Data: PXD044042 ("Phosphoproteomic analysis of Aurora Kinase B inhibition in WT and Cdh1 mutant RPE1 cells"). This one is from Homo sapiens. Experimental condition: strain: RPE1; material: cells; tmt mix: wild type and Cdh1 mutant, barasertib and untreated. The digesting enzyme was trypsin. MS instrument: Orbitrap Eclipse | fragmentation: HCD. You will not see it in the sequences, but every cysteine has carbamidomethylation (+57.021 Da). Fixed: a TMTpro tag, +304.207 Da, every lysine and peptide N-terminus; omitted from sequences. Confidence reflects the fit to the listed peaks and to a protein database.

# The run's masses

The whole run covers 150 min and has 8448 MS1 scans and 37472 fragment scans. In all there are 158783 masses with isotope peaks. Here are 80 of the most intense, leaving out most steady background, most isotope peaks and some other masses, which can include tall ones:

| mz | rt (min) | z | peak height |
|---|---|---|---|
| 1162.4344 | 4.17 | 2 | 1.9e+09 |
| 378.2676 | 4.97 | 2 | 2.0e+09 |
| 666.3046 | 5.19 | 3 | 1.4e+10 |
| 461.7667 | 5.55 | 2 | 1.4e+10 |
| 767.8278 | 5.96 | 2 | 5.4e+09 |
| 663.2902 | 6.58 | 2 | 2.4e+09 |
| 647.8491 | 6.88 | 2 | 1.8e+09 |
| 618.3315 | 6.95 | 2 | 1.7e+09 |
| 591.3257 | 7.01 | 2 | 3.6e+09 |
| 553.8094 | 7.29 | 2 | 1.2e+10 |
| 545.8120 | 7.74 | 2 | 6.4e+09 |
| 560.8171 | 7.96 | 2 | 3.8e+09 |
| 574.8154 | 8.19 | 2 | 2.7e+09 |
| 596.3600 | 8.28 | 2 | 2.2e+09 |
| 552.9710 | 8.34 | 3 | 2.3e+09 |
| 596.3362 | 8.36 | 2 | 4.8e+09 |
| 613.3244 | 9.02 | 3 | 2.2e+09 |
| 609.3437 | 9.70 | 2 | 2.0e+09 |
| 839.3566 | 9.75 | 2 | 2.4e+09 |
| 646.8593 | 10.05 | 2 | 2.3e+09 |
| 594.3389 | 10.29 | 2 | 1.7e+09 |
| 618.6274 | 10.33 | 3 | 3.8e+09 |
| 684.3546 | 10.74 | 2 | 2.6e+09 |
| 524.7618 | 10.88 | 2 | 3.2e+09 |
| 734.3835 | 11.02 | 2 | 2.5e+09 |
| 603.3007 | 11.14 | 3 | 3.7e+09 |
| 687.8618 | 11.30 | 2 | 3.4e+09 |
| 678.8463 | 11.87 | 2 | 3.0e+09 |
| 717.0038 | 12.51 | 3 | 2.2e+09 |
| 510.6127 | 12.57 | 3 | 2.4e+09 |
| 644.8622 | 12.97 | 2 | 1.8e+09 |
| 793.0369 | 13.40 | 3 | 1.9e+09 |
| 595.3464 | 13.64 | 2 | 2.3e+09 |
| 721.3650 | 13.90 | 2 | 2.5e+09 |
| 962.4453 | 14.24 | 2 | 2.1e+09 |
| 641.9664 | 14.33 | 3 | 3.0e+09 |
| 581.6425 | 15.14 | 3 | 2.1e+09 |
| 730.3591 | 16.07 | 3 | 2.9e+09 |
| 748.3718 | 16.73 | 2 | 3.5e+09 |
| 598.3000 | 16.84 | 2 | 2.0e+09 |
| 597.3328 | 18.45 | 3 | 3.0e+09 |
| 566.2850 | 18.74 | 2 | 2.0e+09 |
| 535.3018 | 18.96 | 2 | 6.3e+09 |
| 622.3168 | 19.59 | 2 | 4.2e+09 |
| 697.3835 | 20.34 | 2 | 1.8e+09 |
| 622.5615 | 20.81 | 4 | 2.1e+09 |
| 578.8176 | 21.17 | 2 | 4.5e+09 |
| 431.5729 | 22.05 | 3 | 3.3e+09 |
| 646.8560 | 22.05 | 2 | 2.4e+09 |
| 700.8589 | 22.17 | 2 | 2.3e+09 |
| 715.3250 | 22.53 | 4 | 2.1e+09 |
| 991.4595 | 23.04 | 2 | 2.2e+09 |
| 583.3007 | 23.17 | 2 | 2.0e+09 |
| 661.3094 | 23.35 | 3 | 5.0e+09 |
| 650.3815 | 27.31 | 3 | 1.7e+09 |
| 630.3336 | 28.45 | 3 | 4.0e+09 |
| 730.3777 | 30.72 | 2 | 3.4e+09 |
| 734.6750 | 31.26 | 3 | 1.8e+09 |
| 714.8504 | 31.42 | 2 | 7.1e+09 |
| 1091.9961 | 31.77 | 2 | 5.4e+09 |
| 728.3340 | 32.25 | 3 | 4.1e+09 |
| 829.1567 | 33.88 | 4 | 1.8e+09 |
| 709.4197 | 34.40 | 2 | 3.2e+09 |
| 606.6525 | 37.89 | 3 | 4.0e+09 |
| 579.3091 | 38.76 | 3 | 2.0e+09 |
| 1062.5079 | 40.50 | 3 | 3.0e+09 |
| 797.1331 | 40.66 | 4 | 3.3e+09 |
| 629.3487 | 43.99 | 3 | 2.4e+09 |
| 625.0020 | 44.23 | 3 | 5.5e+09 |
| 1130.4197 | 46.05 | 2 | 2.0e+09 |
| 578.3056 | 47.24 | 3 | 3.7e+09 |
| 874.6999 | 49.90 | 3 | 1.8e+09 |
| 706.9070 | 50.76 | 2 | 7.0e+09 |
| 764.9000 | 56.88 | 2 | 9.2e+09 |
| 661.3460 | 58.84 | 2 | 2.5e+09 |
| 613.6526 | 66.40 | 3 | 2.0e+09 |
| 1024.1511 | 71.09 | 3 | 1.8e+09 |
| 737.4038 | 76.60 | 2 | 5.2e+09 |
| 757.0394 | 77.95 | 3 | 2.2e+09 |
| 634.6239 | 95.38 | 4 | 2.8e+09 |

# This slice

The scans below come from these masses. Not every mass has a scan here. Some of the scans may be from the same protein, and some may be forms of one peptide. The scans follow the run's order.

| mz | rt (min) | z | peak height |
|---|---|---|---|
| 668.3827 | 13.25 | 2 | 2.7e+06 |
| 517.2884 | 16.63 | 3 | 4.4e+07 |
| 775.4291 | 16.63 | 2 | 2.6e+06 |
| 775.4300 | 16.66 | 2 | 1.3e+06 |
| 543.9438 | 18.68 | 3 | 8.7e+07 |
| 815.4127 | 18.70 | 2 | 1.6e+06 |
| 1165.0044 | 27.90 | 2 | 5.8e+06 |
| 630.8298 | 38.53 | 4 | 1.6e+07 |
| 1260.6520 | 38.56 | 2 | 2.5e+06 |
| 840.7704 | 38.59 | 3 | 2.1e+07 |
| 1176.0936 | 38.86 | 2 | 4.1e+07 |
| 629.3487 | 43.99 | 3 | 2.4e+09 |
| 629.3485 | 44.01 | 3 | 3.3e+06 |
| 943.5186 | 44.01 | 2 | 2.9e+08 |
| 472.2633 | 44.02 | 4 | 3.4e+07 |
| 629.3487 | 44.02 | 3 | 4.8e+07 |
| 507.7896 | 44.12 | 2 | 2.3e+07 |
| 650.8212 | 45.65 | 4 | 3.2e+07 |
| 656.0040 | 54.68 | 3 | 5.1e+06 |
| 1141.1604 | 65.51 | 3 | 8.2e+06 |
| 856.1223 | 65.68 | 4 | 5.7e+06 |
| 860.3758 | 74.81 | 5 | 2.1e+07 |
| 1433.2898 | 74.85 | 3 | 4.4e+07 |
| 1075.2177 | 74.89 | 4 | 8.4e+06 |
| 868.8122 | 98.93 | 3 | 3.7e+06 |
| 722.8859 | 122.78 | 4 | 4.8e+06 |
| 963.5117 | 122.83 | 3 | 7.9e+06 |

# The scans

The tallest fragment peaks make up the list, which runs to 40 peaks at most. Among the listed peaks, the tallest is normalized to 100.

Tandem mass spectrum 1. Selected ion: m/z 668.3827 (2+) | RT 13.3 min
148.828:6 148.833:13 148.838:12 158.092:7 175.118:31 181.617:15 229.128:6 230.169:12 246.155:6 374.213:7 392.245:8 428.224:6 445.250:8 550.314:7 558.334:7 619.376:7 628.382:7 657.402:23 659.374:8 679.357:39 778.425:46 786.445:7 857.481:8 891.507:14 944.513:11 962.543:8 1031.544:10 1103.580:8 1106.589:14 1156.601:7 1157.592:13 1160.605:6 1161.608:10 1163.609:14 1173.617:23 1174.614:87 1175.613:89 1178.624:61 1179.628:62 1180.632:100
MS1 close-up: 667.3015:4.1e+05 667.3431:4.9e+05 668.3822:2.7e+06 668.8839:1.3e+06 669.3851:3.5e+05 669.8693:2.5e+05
Candidate peptides:
1. SSAEVIAQAR (confidence 99%)
Source protein: Dihydropyrimidinase-related protein 2 (DPYSL2, Q16555)
Ions assigned: 158.092 y1-NH3, 175.118 y1, 229.128 y2-NH3, 246.155 y2, 374.213 y3, 392.245 b1, 428.224 y4-NH3, 445.250 y4, 550.314 b3, 558.334 y5, 657.402 y6, 659.374 p-H2O(2+), 679.357 b4, 778.425 b5, 786.445 y7, 857.481 y8, 891.507 b6, 944.513 y9, 962.543 b7

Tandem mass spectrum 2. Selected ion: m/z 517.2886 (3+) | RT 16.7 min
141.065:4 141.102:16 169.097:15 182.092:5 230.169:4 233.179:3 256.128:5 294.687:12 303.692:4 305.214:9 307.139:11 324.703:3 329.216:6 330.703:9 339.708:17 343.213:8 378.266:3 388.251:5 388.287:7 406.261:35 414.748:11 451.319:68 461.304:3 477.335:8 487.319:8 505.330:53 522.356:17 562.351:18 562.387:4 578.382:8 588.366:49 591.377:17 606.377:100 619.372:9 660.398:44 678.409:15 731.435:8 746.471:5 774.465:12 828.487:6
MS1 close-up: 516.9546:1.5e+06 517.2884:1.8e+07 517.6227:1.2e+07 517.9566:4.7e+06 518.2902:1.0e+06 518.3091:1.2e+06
Candidate peptides:
1. TVTPASS[Phospho]AK (confidence 90%)
2. TVTPAS[Phospho]SAK (confidence 10%)
Positional isomers that this scan does not fully resolve.
Source protein: Dihydropyrimidinase-related protein 2 (DPYSL2, Q16555)
Ions assigned, taking the likeliest candidate: 141.102 PA-CO internal, 169.097 PA internal, 256.128 PAS internal, 305.214 whole tag, 339.708 y4-H3PO4(2+), 378.266 a1, 406.261 b1, 451.319 y1, 477.335 a2, 487.319 b2-H2O, 505.330 b2, 522.356 y2, 578.382 a3, 588.366 b3-H2O, 591.377 y3-H3PO4, 606.377 b3, 678.409 y4-H3PO4, 746.471 a5, 774.465 b5

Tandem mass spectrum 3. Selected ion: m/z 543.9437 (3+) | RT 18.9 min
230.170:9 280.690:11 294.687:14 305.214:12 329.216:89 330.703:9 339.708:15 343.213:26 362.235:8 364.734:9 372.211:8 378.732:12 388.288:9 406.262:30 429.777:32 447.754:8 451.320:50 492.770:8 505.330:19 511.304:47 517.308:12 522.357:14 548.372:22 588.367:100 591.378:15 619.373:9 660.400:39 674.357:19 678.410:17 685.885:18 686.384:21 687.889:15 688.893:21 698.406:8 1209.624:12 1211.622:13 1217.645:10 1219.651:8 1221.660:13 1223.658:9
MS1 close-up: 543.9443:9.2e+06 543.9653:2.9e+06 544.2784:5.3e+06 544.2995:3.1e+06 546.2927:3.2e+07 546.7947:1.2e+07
Relative to scan 2, this peptide measures about 79.97 Da heavier. Recurring here: scan 2's b1, b2, y1 and y2.
Candidate peptides:
1. TVT[Phospho]PASS[Phospho]AK (confidence 90%)
2. TVT[Phospho]PAS[Phospho]SAK (confidence 10%)
Positional isomers that this scan does not fully resolve.
Source protein: Dihydropyrimidinase-related protein 2 (DPYSL2, Q16555)
Ions assigned, taking the likeliest candidate: 305.214 whole tag, 339.708 y4-H3PO4(2+), 406.262 b1, 451.320 y1, 505.330 b2, 522.357 y2, 588.367 b3-H3PO4, 591.378 y3-H3PO4, 678.410 y4-H3PO4

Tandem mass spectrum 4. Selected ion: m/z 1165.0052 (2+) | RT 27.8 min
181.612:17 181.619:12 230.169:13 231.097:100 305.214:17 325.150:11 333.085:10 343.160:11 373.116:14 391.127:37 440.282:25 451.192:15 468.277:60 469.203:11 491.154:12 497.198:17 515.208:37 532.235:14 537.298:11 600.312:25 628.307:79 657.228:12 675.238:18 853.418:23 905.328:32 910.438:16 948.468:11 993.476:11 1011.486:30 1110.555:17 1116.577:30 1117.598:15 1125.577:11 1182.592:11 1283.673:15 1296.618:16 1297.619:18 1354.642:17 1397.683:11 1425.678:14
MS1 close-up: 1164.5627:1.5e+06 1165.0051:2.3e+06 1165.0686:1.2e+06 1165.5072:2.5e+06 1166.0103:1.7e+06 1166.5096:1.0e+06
Candidate peptides:
1. YCPQGTVADGAPSGTGDCPD (confidence 99%)
Source protein: Calponin-2 (CNN2, Q99439)
Ions assigned: 231.097 y2, 305.214 whole tag, 333.085 GDC internal, 343.160 VADG internal, 373.116 y3-H2O, 391.127 y3, 440.282 a1, 468.277 b1, 515.208 PSGTGD internal, 600.312 a2, 628.307 b2, 853.418 b4, 905.328 y9, 910.438 b5, 993.476 b6-H2O, 1011.486 b6, 1110.555 b7, 1296.618 b9, 1297.619 b9+i

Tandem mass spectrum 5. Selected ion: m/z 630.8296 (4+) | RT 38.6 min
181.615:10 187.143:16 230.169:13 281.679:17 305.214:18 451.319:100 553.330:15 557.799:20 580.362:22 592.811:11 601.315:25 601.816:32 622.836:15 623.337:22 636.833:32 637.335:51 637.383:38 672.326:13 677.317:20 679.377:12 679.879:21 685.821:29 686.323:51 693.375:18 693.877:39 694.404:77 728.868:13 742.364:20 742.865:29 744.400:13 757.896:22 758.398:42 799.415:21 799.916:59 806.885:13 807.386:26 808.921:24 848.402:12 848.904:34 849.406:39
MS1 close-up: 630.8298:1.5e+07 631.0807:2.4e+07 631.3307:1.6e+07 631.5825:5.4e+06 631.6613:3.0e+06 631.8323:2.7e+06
Candidate peptides:
1. AS[Phospho]QSRPNSSALETLGGEK (confidence 35%)
2. ASQSRPNS[Phospho]SALETLGGEK (confidence 30%)
3. ASQS[Phospho]RPNSSALETLGGEK (confidence 25%)
Positional isomers that this scan does not fully resolve.
Source protein: Serine/threonine-protein kinase 10 (STK10, O94804)
Ions assigned, taking the likeliest candidate: 281.679 y2-H2O(2+), 305.214 whole tag, 451.319 y1, 557.799 b8-H3PO4(2+), 580.362 y2, 601.315 b9-H3PO4(2+), 601.816 b9-H3PO4(2+)+i, 636.833 b10-H3PO4(2+), 637.383 y3, 685.821 b10(2+), 693.375 b11-H3PO4(2+), 694.404 y4, 742.364 b11(2+), 742.865 b11(2+)+i, 757.896 b12-H3PO4(2+), 806.885 b12(2+), 848.402 b13-H2O(2+)

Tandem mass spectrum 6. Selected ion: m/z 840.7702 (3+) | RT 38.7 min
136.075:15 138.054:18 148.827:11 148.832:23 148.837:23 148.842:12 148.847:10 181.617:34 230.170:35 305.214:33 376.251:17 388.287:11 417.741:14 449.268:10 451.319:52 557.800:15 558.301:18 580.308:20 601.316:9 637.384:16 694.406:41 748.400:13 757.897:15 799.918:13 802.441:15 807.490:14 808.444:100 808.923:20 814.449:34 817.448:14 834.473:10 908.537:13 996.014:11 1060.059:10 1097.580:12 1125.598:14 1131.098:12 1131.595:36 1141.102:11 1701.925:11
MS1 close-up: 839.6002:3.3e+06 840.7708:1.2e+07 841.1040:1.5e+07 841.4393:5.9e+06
Candidate peptides:
1. ASQSRPNS[Phospho]SALETLGGEK (confidence 95%)
2. ASQSRPNSS[Phospho]ALETLGGEK (confidence 5%)
Positional isomers that this scan does not fully resolve.
Source protein: Serine/threonine-protein kinase 10 (STK10, O94804)
Ions assigned, taking the likeliest candidate: 305.214 whole tag, 376.251 b1, 417.741 b5(2+), 451.319 y1, 557.800 b8-H3PO4(2+), 558.301 b8-H3PO4(2+)+i, 601.316 b9-H3PO4(2+), 637.384 y3, 694.406 y4, 757.897 b12-H3PO4(2+), 807.490 y5, 817.448 b5-NH3, 834.473 b5, 908.537 y6

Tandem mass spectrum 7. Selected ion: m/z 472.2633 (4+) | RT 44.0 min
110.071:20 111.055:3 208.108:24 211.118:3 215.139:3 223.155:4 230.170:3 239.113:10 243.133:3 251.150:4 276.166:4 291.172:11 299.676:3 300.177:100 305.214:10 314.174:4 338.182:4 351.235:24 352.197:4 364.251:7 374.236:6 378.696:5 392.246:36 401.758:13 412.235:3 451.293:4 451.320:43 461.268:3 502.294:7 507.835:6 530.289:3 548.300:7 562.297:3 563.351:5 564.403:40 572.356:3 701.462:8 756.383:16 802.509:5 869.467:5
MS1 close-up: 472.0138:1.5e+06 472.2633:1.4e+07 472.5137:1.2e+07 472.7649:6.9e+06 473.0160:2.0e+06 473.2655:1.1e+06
Candidate peptides:
1. SSS[Phospho]PELVTHLK (confidence 85%)
2. SS[Phospho]SPELVTHLK (confidence 10%)
Positional isomers that this scan does not fully resolve.
Source protein: Rho GTPase-activating protein 1 (ARHGAP1, Q07960)
Ions assigned, taking the likeliest candidate: 110.071 imm(H), 211.118 TH-CO internal, 215.139 EL-CO internal, 223.155 HL-CO internal, 239.113 TH internal, 243.133 EL internal, 251.150 HL internal, 305.214 whole tag, 338.182 VTH internal, 351.235 y3(2+), 352.197 THL internal, 364.251 a1, 392.246 b1, 401.758 y4(2+), 451.293 y5(2+), 451.320 y1, 461.268 b2-H2O, 507.835 y6(2+), 548.300 b3-H3PO4, 563.351 y7-H2O(2+), 564.403 y2, 572.356 y7(2+), 701.462 y3, 802.509 y4

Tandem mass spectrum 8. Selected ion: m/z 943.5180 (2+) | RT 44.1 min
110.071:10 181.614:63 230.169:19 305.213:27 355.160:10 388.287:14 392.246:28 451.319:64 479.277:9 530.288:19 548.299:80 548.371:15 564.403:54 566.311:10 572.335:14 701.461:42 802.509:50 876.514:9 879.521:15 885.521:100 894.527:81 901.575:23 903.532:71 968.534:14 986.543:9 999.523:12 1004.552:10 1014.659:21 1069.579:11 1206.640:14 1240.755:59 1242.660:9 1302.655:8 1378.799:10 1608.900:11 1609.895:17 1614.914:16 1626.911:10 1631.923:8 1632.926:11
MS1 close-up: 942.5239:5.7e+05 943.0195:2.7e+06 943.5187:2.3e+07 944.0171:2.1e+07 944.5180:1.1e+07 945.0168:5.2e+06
Same neutral mass as scan 7, in a different charge state and at about the same time. The peaks in common include scan 7's b1, y1, y2, y3 and y4.
Candidate peptides:
1. SSS[Phospho]PELVTHLK (confidence 99%)
Source protein: Rho GTPase-activating protein 1 (ARHGAP1, Q07960)
Ions assigned: 110.071 imm(H), 305.213 whole tag, 392.246 b1, 451.319 y1, 479.277 b2, 548.299 b3-H3PO4, 564.403 y2, 701.461 y3, 802.509 y4, 894.527 p-H3PO4(2+), 901.575 y5, 986.543 b7-H3PO4, 1014.659 y6, 1240.755 y8

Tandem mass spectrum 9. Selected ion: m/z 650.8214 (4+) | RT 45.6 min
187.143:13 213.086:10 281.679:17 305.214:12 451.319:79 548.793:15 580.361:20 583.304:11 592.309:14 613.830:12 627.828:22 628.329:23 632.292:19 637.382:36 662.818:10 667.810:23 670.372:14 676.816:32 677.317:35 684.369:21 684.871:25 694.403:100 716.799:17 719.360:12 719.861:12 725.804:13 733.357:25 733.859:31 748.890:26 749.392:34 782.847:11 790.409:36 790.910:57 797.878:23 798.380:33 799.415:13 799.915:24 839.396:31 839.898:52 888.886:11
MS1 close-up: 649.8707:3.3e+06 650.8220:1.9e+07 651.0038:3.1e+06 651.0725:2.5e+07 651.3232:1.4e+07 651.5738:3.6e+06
Candidate peptides:
1. AS[Phospho]QSRPNS[Phospho]SALETLGGEK (confidence 20%)
2. AS[Phospho]QSRPNSS[Phospho]ALETLGGEK (confidence 15%)
3. ASQS[Phospho]RPNS[Phospho]SALETLGGEK (confidence 15%)
4. ASQSRPNS[Phospho]S[Phospho]ALETLGGEK (confidence 15%)
Positional isomers that this scan does not fully resolve.
Source protein: Serine/threonine-protein kinase 10 (STK10, O94804), if the peptide is right
Ions assigned, taking the likeliest candidate: 281.679 y2-H2O(2+), 305.214 whole tag, 451.319 y1, 580.361 y2, 637.382 y3, 676.816 b10-H3PO4(2+), 677.317 b10-H3PO4(2+)+i, 694.403 y4, 716.799 b10-H2O(2+), 725.804 b10(2+), 733.357 b11-H3PO4(2+), 733.859 b11-H3PO4(2+)+i, 797.878 b12-H3PO4(2+), 798.380 b12-H3PO4(2+)+i, 888.886 b13-NH3(2+)

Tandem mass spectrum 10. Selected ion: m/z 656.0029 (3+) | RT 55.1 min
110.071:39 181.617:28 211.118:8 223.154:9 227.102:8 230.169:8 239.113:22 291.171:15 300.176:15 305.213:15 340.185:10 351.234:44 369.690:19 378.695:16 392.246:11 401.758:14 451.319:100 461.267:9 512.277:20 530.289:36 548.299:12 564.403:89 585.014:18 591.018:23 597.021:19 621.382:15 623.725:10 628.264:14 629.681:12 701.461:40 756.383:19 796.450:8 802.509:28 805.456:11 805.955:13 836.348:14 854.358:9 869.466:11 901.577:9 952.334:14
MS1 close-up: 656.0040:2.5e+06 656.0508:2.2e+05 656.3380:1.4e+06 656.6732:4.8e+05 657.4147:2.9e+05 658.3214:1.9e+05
Against scan 7, the neutral mass is about 79.96 Da heavier. The peaks in common include scan 7's b1, y1, y2, y3, y3(2+), y4 and y4(2+).
Candidate peptides:
1. SS[Phospho]S[Phospho]PELVTHLK (confidence 98%)
Source protein: Rho GTPase-activating protein 1 (ARHGAP1, Q07960)
Ions assigned: 110.071 imm(H), 211.118 TH-CO internal, 227.102 PE internal, 239.113 TH internal, 305.213 whole tag, 340.185 PEL internal, 351.234 y3(2+), 392.246 b1, 401.758 y4(2+), 451.319 y1, 461.267 b2-H3PO4, 564.403 y2, 628.264 b3-H3PO4, 701.461 y3, 802.509 y4, 854.358 b5-H3PO4, 901.577 y5, 952.334 b5

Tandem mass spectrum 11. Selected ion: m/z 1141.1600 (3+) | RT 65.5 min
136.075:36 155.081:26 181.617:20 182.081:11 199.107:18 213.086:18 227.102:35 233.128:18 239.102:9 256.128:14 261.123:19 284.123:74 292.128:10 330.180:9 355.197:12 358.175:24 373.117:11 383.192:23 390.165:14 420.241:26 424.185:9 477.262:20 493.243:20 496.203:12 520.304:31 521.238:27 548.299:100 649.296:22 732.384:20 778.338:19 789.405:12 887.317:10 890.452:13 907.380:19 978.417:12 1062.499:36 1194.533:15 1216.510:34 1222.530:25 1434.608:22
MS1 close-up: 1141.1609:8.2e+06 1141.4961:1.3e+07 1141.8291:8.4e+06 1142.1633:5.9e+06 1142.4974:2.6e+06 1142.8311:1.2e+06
Candidate peptides:
1. DGAPSGTGDCPDPGEVPEYPPYYQEEAGY (confidence 90%)
Source protein: Calponin-2 (CNN2, Q99439)
Ions assigned: 136.075 imm(Y), 155.081 PG internal, 182.081 y1, 199.107 PE-CO internal, 213.086 PD internal, 227.102 PE internal, 233.128 YP-CO internal, 239.102 y2, 256.128 APS internal, 261.123 YP internal, 284.123 PGE internal, 292.128 y3-H2O, 358.175 YPP internal, 373.117 DCP internal, 383.192 PGEV internal, 390.165 PEY internal, 420.241 b1, 424.185 PYY internal, 477.262 b2, 496.203 PDPGE internal, 520.304 a3, 521.238 YPPY internal, 548.299 b3, 649.296 PPYYQ internal, 732.384 b5, 778.338 PPYYQE internal, 789.405 b6, 890.452 b7, 1062.499 b9, 1194.533 a10, 1216.510 y10, 1222.530 b10, 1434.608 b12

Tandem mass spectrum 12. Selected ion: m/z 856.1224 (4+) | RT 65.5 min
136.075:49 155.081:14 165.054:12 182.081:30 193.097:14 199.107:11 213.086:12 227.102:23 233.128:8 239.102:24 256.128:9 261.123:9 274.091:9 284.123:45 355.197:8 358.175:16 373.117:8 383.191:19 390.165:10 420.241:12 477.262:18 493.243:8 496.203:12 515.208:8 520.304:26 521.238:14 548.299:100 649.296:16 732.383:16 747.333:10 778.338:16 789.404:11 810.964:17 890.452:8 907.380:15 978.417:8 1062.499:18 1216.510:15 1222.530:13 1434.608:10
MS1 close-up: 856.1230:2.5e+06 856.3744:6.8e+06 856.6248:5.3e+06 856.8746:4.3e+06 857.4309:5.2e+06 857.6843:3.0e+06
Same neutral mass as scan 11, at another charge and at about the same time. Recurring here: that scan's b6, b7, b9, b10, b12, y1, y2 and y10.
Candidate peptides:
1. DGAPSGTGDCPDPGEVPEYPPYYQEEAGY (confidence 90%)
Source protein: Calponin-2 (CNN2, Q99439)
Ions assigned: 136.075 imm(Y), 155.081 PG internal, 182.081 y1, 199.107 PE-CO internal, 213.086 PD internal, 227.102 PE internal, 233.128 YP-CO internal, 239.102 y2, 256.128 APS internal, 261.123 YP internal, 284.123 PGE internal, 358.175 YPP internal, 373.117 DCP internal, 383.191 PGEV internal, 390.165 PEY internal, 420.241 b1, 477.262 b2, 496.203 PDPGE internal, 515.208 PSGTGD internal, 520.304 a3, 521.238 YPPY internal, 548.299 b3, 649.296 PPYYQ internal, 732.383 b5, 747.333 PEYPPY internal, 778.338 PPYYQE internal, 789.404 b6, 890.452 b7, 1062.499 b9, 1216.510 y10, 1222.530 b10, 1434.608 b12

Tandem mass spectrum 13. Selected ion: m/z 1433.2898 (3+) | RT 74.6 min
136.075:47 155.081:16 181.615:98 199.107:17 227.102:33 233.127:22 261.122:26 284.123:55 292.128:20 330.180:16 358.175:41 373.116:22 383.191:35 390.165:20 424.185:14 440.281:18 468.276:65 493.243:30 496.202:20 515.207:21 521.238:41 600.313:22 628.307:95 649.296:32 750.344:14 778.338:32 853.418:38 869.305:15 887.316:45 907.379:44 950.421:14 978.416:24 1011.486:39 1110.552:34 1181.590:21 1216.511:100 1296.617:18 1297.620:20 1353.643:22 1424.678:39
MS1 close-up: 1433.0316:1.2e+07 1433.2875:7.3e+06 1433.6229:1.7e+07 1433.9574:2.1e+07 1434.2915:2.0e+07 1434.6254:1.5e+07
Against scan 12, the neutral mass is about 876.39 Da heavier. The peaks in common include scan 12's y10. Shifted by that mass: scan 12's b1 to 1296.617 (b9 here), b2 to 1353.643 (b10 here), b3 to 1424.678 (b11 here).
Candidate peptides:
1. YCPQGTVADGAPSGTGDCPDPGEVPEYPPYYQEEAGY (confidence 90%)
Source protein: Calponin-2 (CNN2, Q99439)
Ions assigned: 136.075 imm(Y), 155.081 PG internal, 199.107 PE-CO internal, 227.102 PE internal, 233.127 YP-CO internal, 261.122 YP internal, 284.123 PGE internal, 292.128 y3-H2O, 358.175 YPP internal, 373.116 DCP internal, 383.191 PGEV internal, 390.165 PEY internal, 424.185 PYY internal, 440.281 a1, 468.276 b1, 496.202 PDPGE internal, 515.207 PSGTGD internal, 521.238 YPPY internal, 600.313 a2, 628.307 b2, 649.296 PPYYQ internal, 778.338 PPYYQE internal, 853.418 b4, 1011.486 b6, 1110.552 b7, 1181.590 b8, 1216.511 y10, 1296.617 b9, 1297.620 b9+i, 1353.643 b10, 1424.678 b11

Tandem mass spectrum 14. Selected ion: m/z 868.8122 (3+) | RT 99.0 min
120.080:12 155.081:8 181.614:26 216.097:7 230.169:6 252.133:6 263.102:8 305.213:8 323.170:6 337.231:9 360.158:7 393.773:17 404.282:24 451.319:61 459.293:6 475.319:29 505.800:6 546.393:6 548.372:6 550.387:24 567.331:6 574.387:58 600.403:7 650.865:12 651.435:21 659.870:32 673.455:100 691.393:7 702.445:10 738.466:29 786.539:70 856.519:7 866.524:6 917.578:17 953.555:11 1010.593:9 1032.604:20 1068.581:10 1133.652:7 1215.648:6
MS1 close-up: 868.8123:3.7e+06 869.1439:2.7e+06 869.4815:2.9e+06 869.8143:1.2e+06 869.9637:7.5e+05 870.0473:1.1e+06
Candidate peptides:
1. VAVVLMDTQGAFDSQSTVK (confidence 99%)
Source protein: Atlastin-3 (ATL3, Q6DD88)
Ions assigned: 120.080 imm(F), 216.097 SQ internal, 263.102 FD internal, 305.213 whole tag, 360.158 LMD internal, 404.282 b1, 451.319 y1, 475.319 b2, 546.393 a3, 550.387 y2, 574.387 b3, 651.435 y3, 673.455 b4, 738.466 y4, 786.539 b5, 866.524 y5, 917.578 b6, 953.555 y6, 1032.604 b7, 1068.581 y7, 1133.652 b8, 1215.648 y8

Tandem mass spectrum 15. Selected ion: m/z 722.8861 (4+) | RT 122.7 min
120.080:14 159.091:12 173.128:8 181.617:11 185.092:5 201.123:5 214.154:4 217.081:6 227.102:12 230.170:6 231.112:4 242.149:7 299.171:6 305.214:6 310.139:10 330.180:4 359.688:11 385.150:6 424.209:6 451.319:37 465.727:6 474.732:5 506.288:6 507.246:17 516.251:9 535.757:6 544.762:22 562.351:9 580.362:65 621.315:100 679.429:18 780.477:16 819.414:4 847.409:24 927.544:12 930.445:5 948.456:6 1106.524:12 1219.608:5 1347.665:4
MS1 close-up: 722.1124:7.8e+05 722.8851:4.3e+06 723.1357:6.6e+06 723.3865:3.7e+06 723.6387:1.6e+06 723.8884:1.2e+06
Candidate peptides:
1. GGSDPETTGIQIWSEVFTVEK (confidence 99%)
Source protein: Atlastin-3 (ATL3, Q6DD88)
Ions assigned: 120.080 imm(F), 159.091 imm(W), 173.128 TV-CO internal, 201.123 TV internal, 214.154 IQ-CO internal, 217.081 SE internal, 227.102 PE internal, 242.149 IQ internal, 299.171 GIQ internal, 305.214 whole tag, 451.319 y1, 506.288 b3, 562.351 y2-H2O, 580.362 y2, 621.315 b4, 679.429 y3, 780.477 y4, 819.414 a6, 847.409 b6, 927.544 y5, 930.445 b7-H2O, 948.456 b7, 1106.524 b9, 1219.608 b10, 1347.665 b11

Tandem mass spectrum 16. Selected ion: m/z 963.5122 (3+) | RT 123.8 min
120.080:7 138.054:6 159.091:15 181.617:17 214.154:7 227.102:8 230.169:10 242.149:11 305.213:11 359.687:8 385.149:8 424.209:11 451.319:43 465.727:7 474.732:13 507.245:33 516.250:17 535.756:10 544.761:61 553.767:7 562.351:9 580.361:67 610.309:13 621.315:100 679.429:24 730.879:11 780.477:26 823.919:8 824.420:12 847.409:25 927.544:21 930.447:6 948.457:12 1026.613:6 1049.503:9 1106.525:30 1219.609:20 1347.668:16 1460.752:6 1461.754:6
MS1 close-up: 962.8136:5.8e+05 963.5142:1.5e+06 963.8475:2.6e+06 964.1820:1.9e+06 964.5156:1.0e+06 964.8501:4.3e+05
Same neutral mass as scan 15, at another charge. Shared peaks include that scan's b9, b10, b11, y1, y2, y3, y4 and y5.
Candidate peptides:
1. GGSDPETTGIQIWSEVFTVEK (confidence 99%)
Source protein: Atlastin-3 (ATL3, Q6DD88)
Ions assigned: 120.080 imm(F), 159.091 imm(W), 214.154 IQ-CO internal, 227.102 PE internal, 242.149 IQ internal, 305.213 whole tag, 451.319 y1, 562.351 y2-H2O, 580.361 y2, 621.315 b4, 679.429 y3, 780.477 y4, 847.409 b6, 927.544 y5, 930.447 b7-H2O, 948.457 b7, 1026.613 y6, 1049.503 b8, 1106.525 b9, 1219.609 b10, 1347.668 b11, 1460.752 b12, 1461.754 b12+i

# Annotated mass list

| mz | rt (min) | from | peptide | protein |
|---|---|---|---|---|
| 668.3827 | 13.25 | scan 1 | SSAEVIAQAR | DPYSL2 |
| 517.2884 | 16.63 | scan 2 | TVTPASS[Phospho]AK (site uncertain) | DPYSL2 |
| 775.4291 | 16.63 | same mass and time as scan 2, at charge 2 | TVTPASS[Phospho]AK (site uncertain) | DPYSL2 |
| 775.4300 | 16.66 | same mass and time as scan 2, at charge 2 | TVTPASS[Phospho]AK (site uncertain) | DPYSL2 |
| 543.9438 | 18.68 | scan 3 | TVT[Phospho]PASS[Phospho]AK (site uncertain) | DPYSL2 |
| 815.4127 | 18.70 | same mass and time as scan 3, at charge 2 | TVT[Phospho]PASS[Phospho]AK (site uncertain) | DPYSL2 |
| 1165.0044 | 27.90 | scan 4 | YCPQGTVADGAPSGTGDCPD | CNN2 |
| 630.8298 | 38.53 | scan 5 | AS[Phospho]QSRPNSSALETLGGEK (site uncertain) | STK10 |
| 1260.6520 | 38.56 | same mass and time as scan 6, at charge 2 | ASQSRPNS[Phospho]SALETLGGEK (site uncertain) | STK10 |
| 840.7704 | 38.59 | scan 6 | ASQSRPNS[Phospho]SALETLGGEK (site uncertain) | STK10 |
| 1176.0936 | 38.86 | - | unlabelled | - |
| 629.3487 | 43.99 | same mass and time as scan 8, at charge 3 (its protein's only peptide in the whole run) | SSS[Phospho]PELVTHLK | ARHGAP1 (rests on one peptide) |
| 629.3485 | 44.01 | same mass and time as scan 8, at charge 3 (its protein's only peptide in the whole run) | SSS[Phospho]PELVTHLK | ARHGAP1 (rests on one peptide) |
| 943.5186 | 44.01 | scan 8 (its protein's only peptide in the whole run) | SSS[Phospho]PELVTHLK | ARHGAP1 (rests on one peptide) |
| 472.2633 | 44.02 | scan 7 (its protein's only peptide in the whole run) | SSS[Phospho]PELVTHLK (site uncertain) | ARHGAP1 (rests on one peptide) |
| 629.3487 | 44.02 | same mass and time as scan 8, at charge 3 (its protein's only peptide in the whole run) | SSS[Phospho]PELVTHLK | ARHGAP1 (rests on one peptide) |
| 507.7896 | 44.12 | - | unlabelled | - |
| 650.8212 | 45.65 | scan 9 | AS[Phospho]QSRPNS[Phospho]SALETLGGEK (only a guess) | STK10, if the peptide is right |
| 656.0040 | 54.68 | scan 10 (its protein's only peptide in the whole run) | SS[Phospho]S[Phospho]PELVTHLK | ARHGAP1 (rests on one peptide) |
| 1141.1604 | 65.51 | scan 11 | DGAPSGTGDCPDPGEVPEYPPYYQEEAGY | CNN2 |
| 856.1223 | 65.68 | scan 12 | DGAPSGTGDCPDPGEVPEYPPYYQEEAGY | CNN2 |
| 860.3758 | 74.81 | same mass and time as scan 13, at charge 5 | YCPQGTVADGAPSGTGDCPDPGEVPEYPPYYQEEAGY | CNN2 |
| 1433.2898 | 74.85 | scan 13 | YCPQGTVADGAPSGTGDCPDPGEVPEYPPYYQEEAGY | CNN2 |
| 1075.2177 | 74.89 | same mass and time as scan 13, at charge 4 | YCPQGTVADGAPSGTGDCPDPGEVPEYPPYYQEEAGY | CNN2 |
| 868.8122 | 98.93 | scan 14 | VAVVLMDTQGAFDSQSTVK | ATL3 |
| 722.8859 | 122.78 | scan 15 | GGSDPETTGIQIWSEVFTVEK | ATL3 |
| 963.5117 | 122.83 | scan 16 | GGSDPETTGIQIWSEVFTVEK | ATL3 |

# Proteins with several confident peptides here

- Scans 1, 2 and 3: 2 peptides of Dihydropyrimidinase-related protein 2 (DPYSL2, Q16555). These scans cover residues 259-268 and 512-520 of its 572 residues.
- Scans 4, 11, 12 and 13: 3 peptides of Calponin-2 (CNN2, Q99439). These scans cover residues 273-309 of its 309 residues.
- Scans 14, 15 and 16: 2 peptides of Atlastin-3 (ATL3, Q6DD88). These scans cover residues 110-130 and 136-154 of its 541 residues.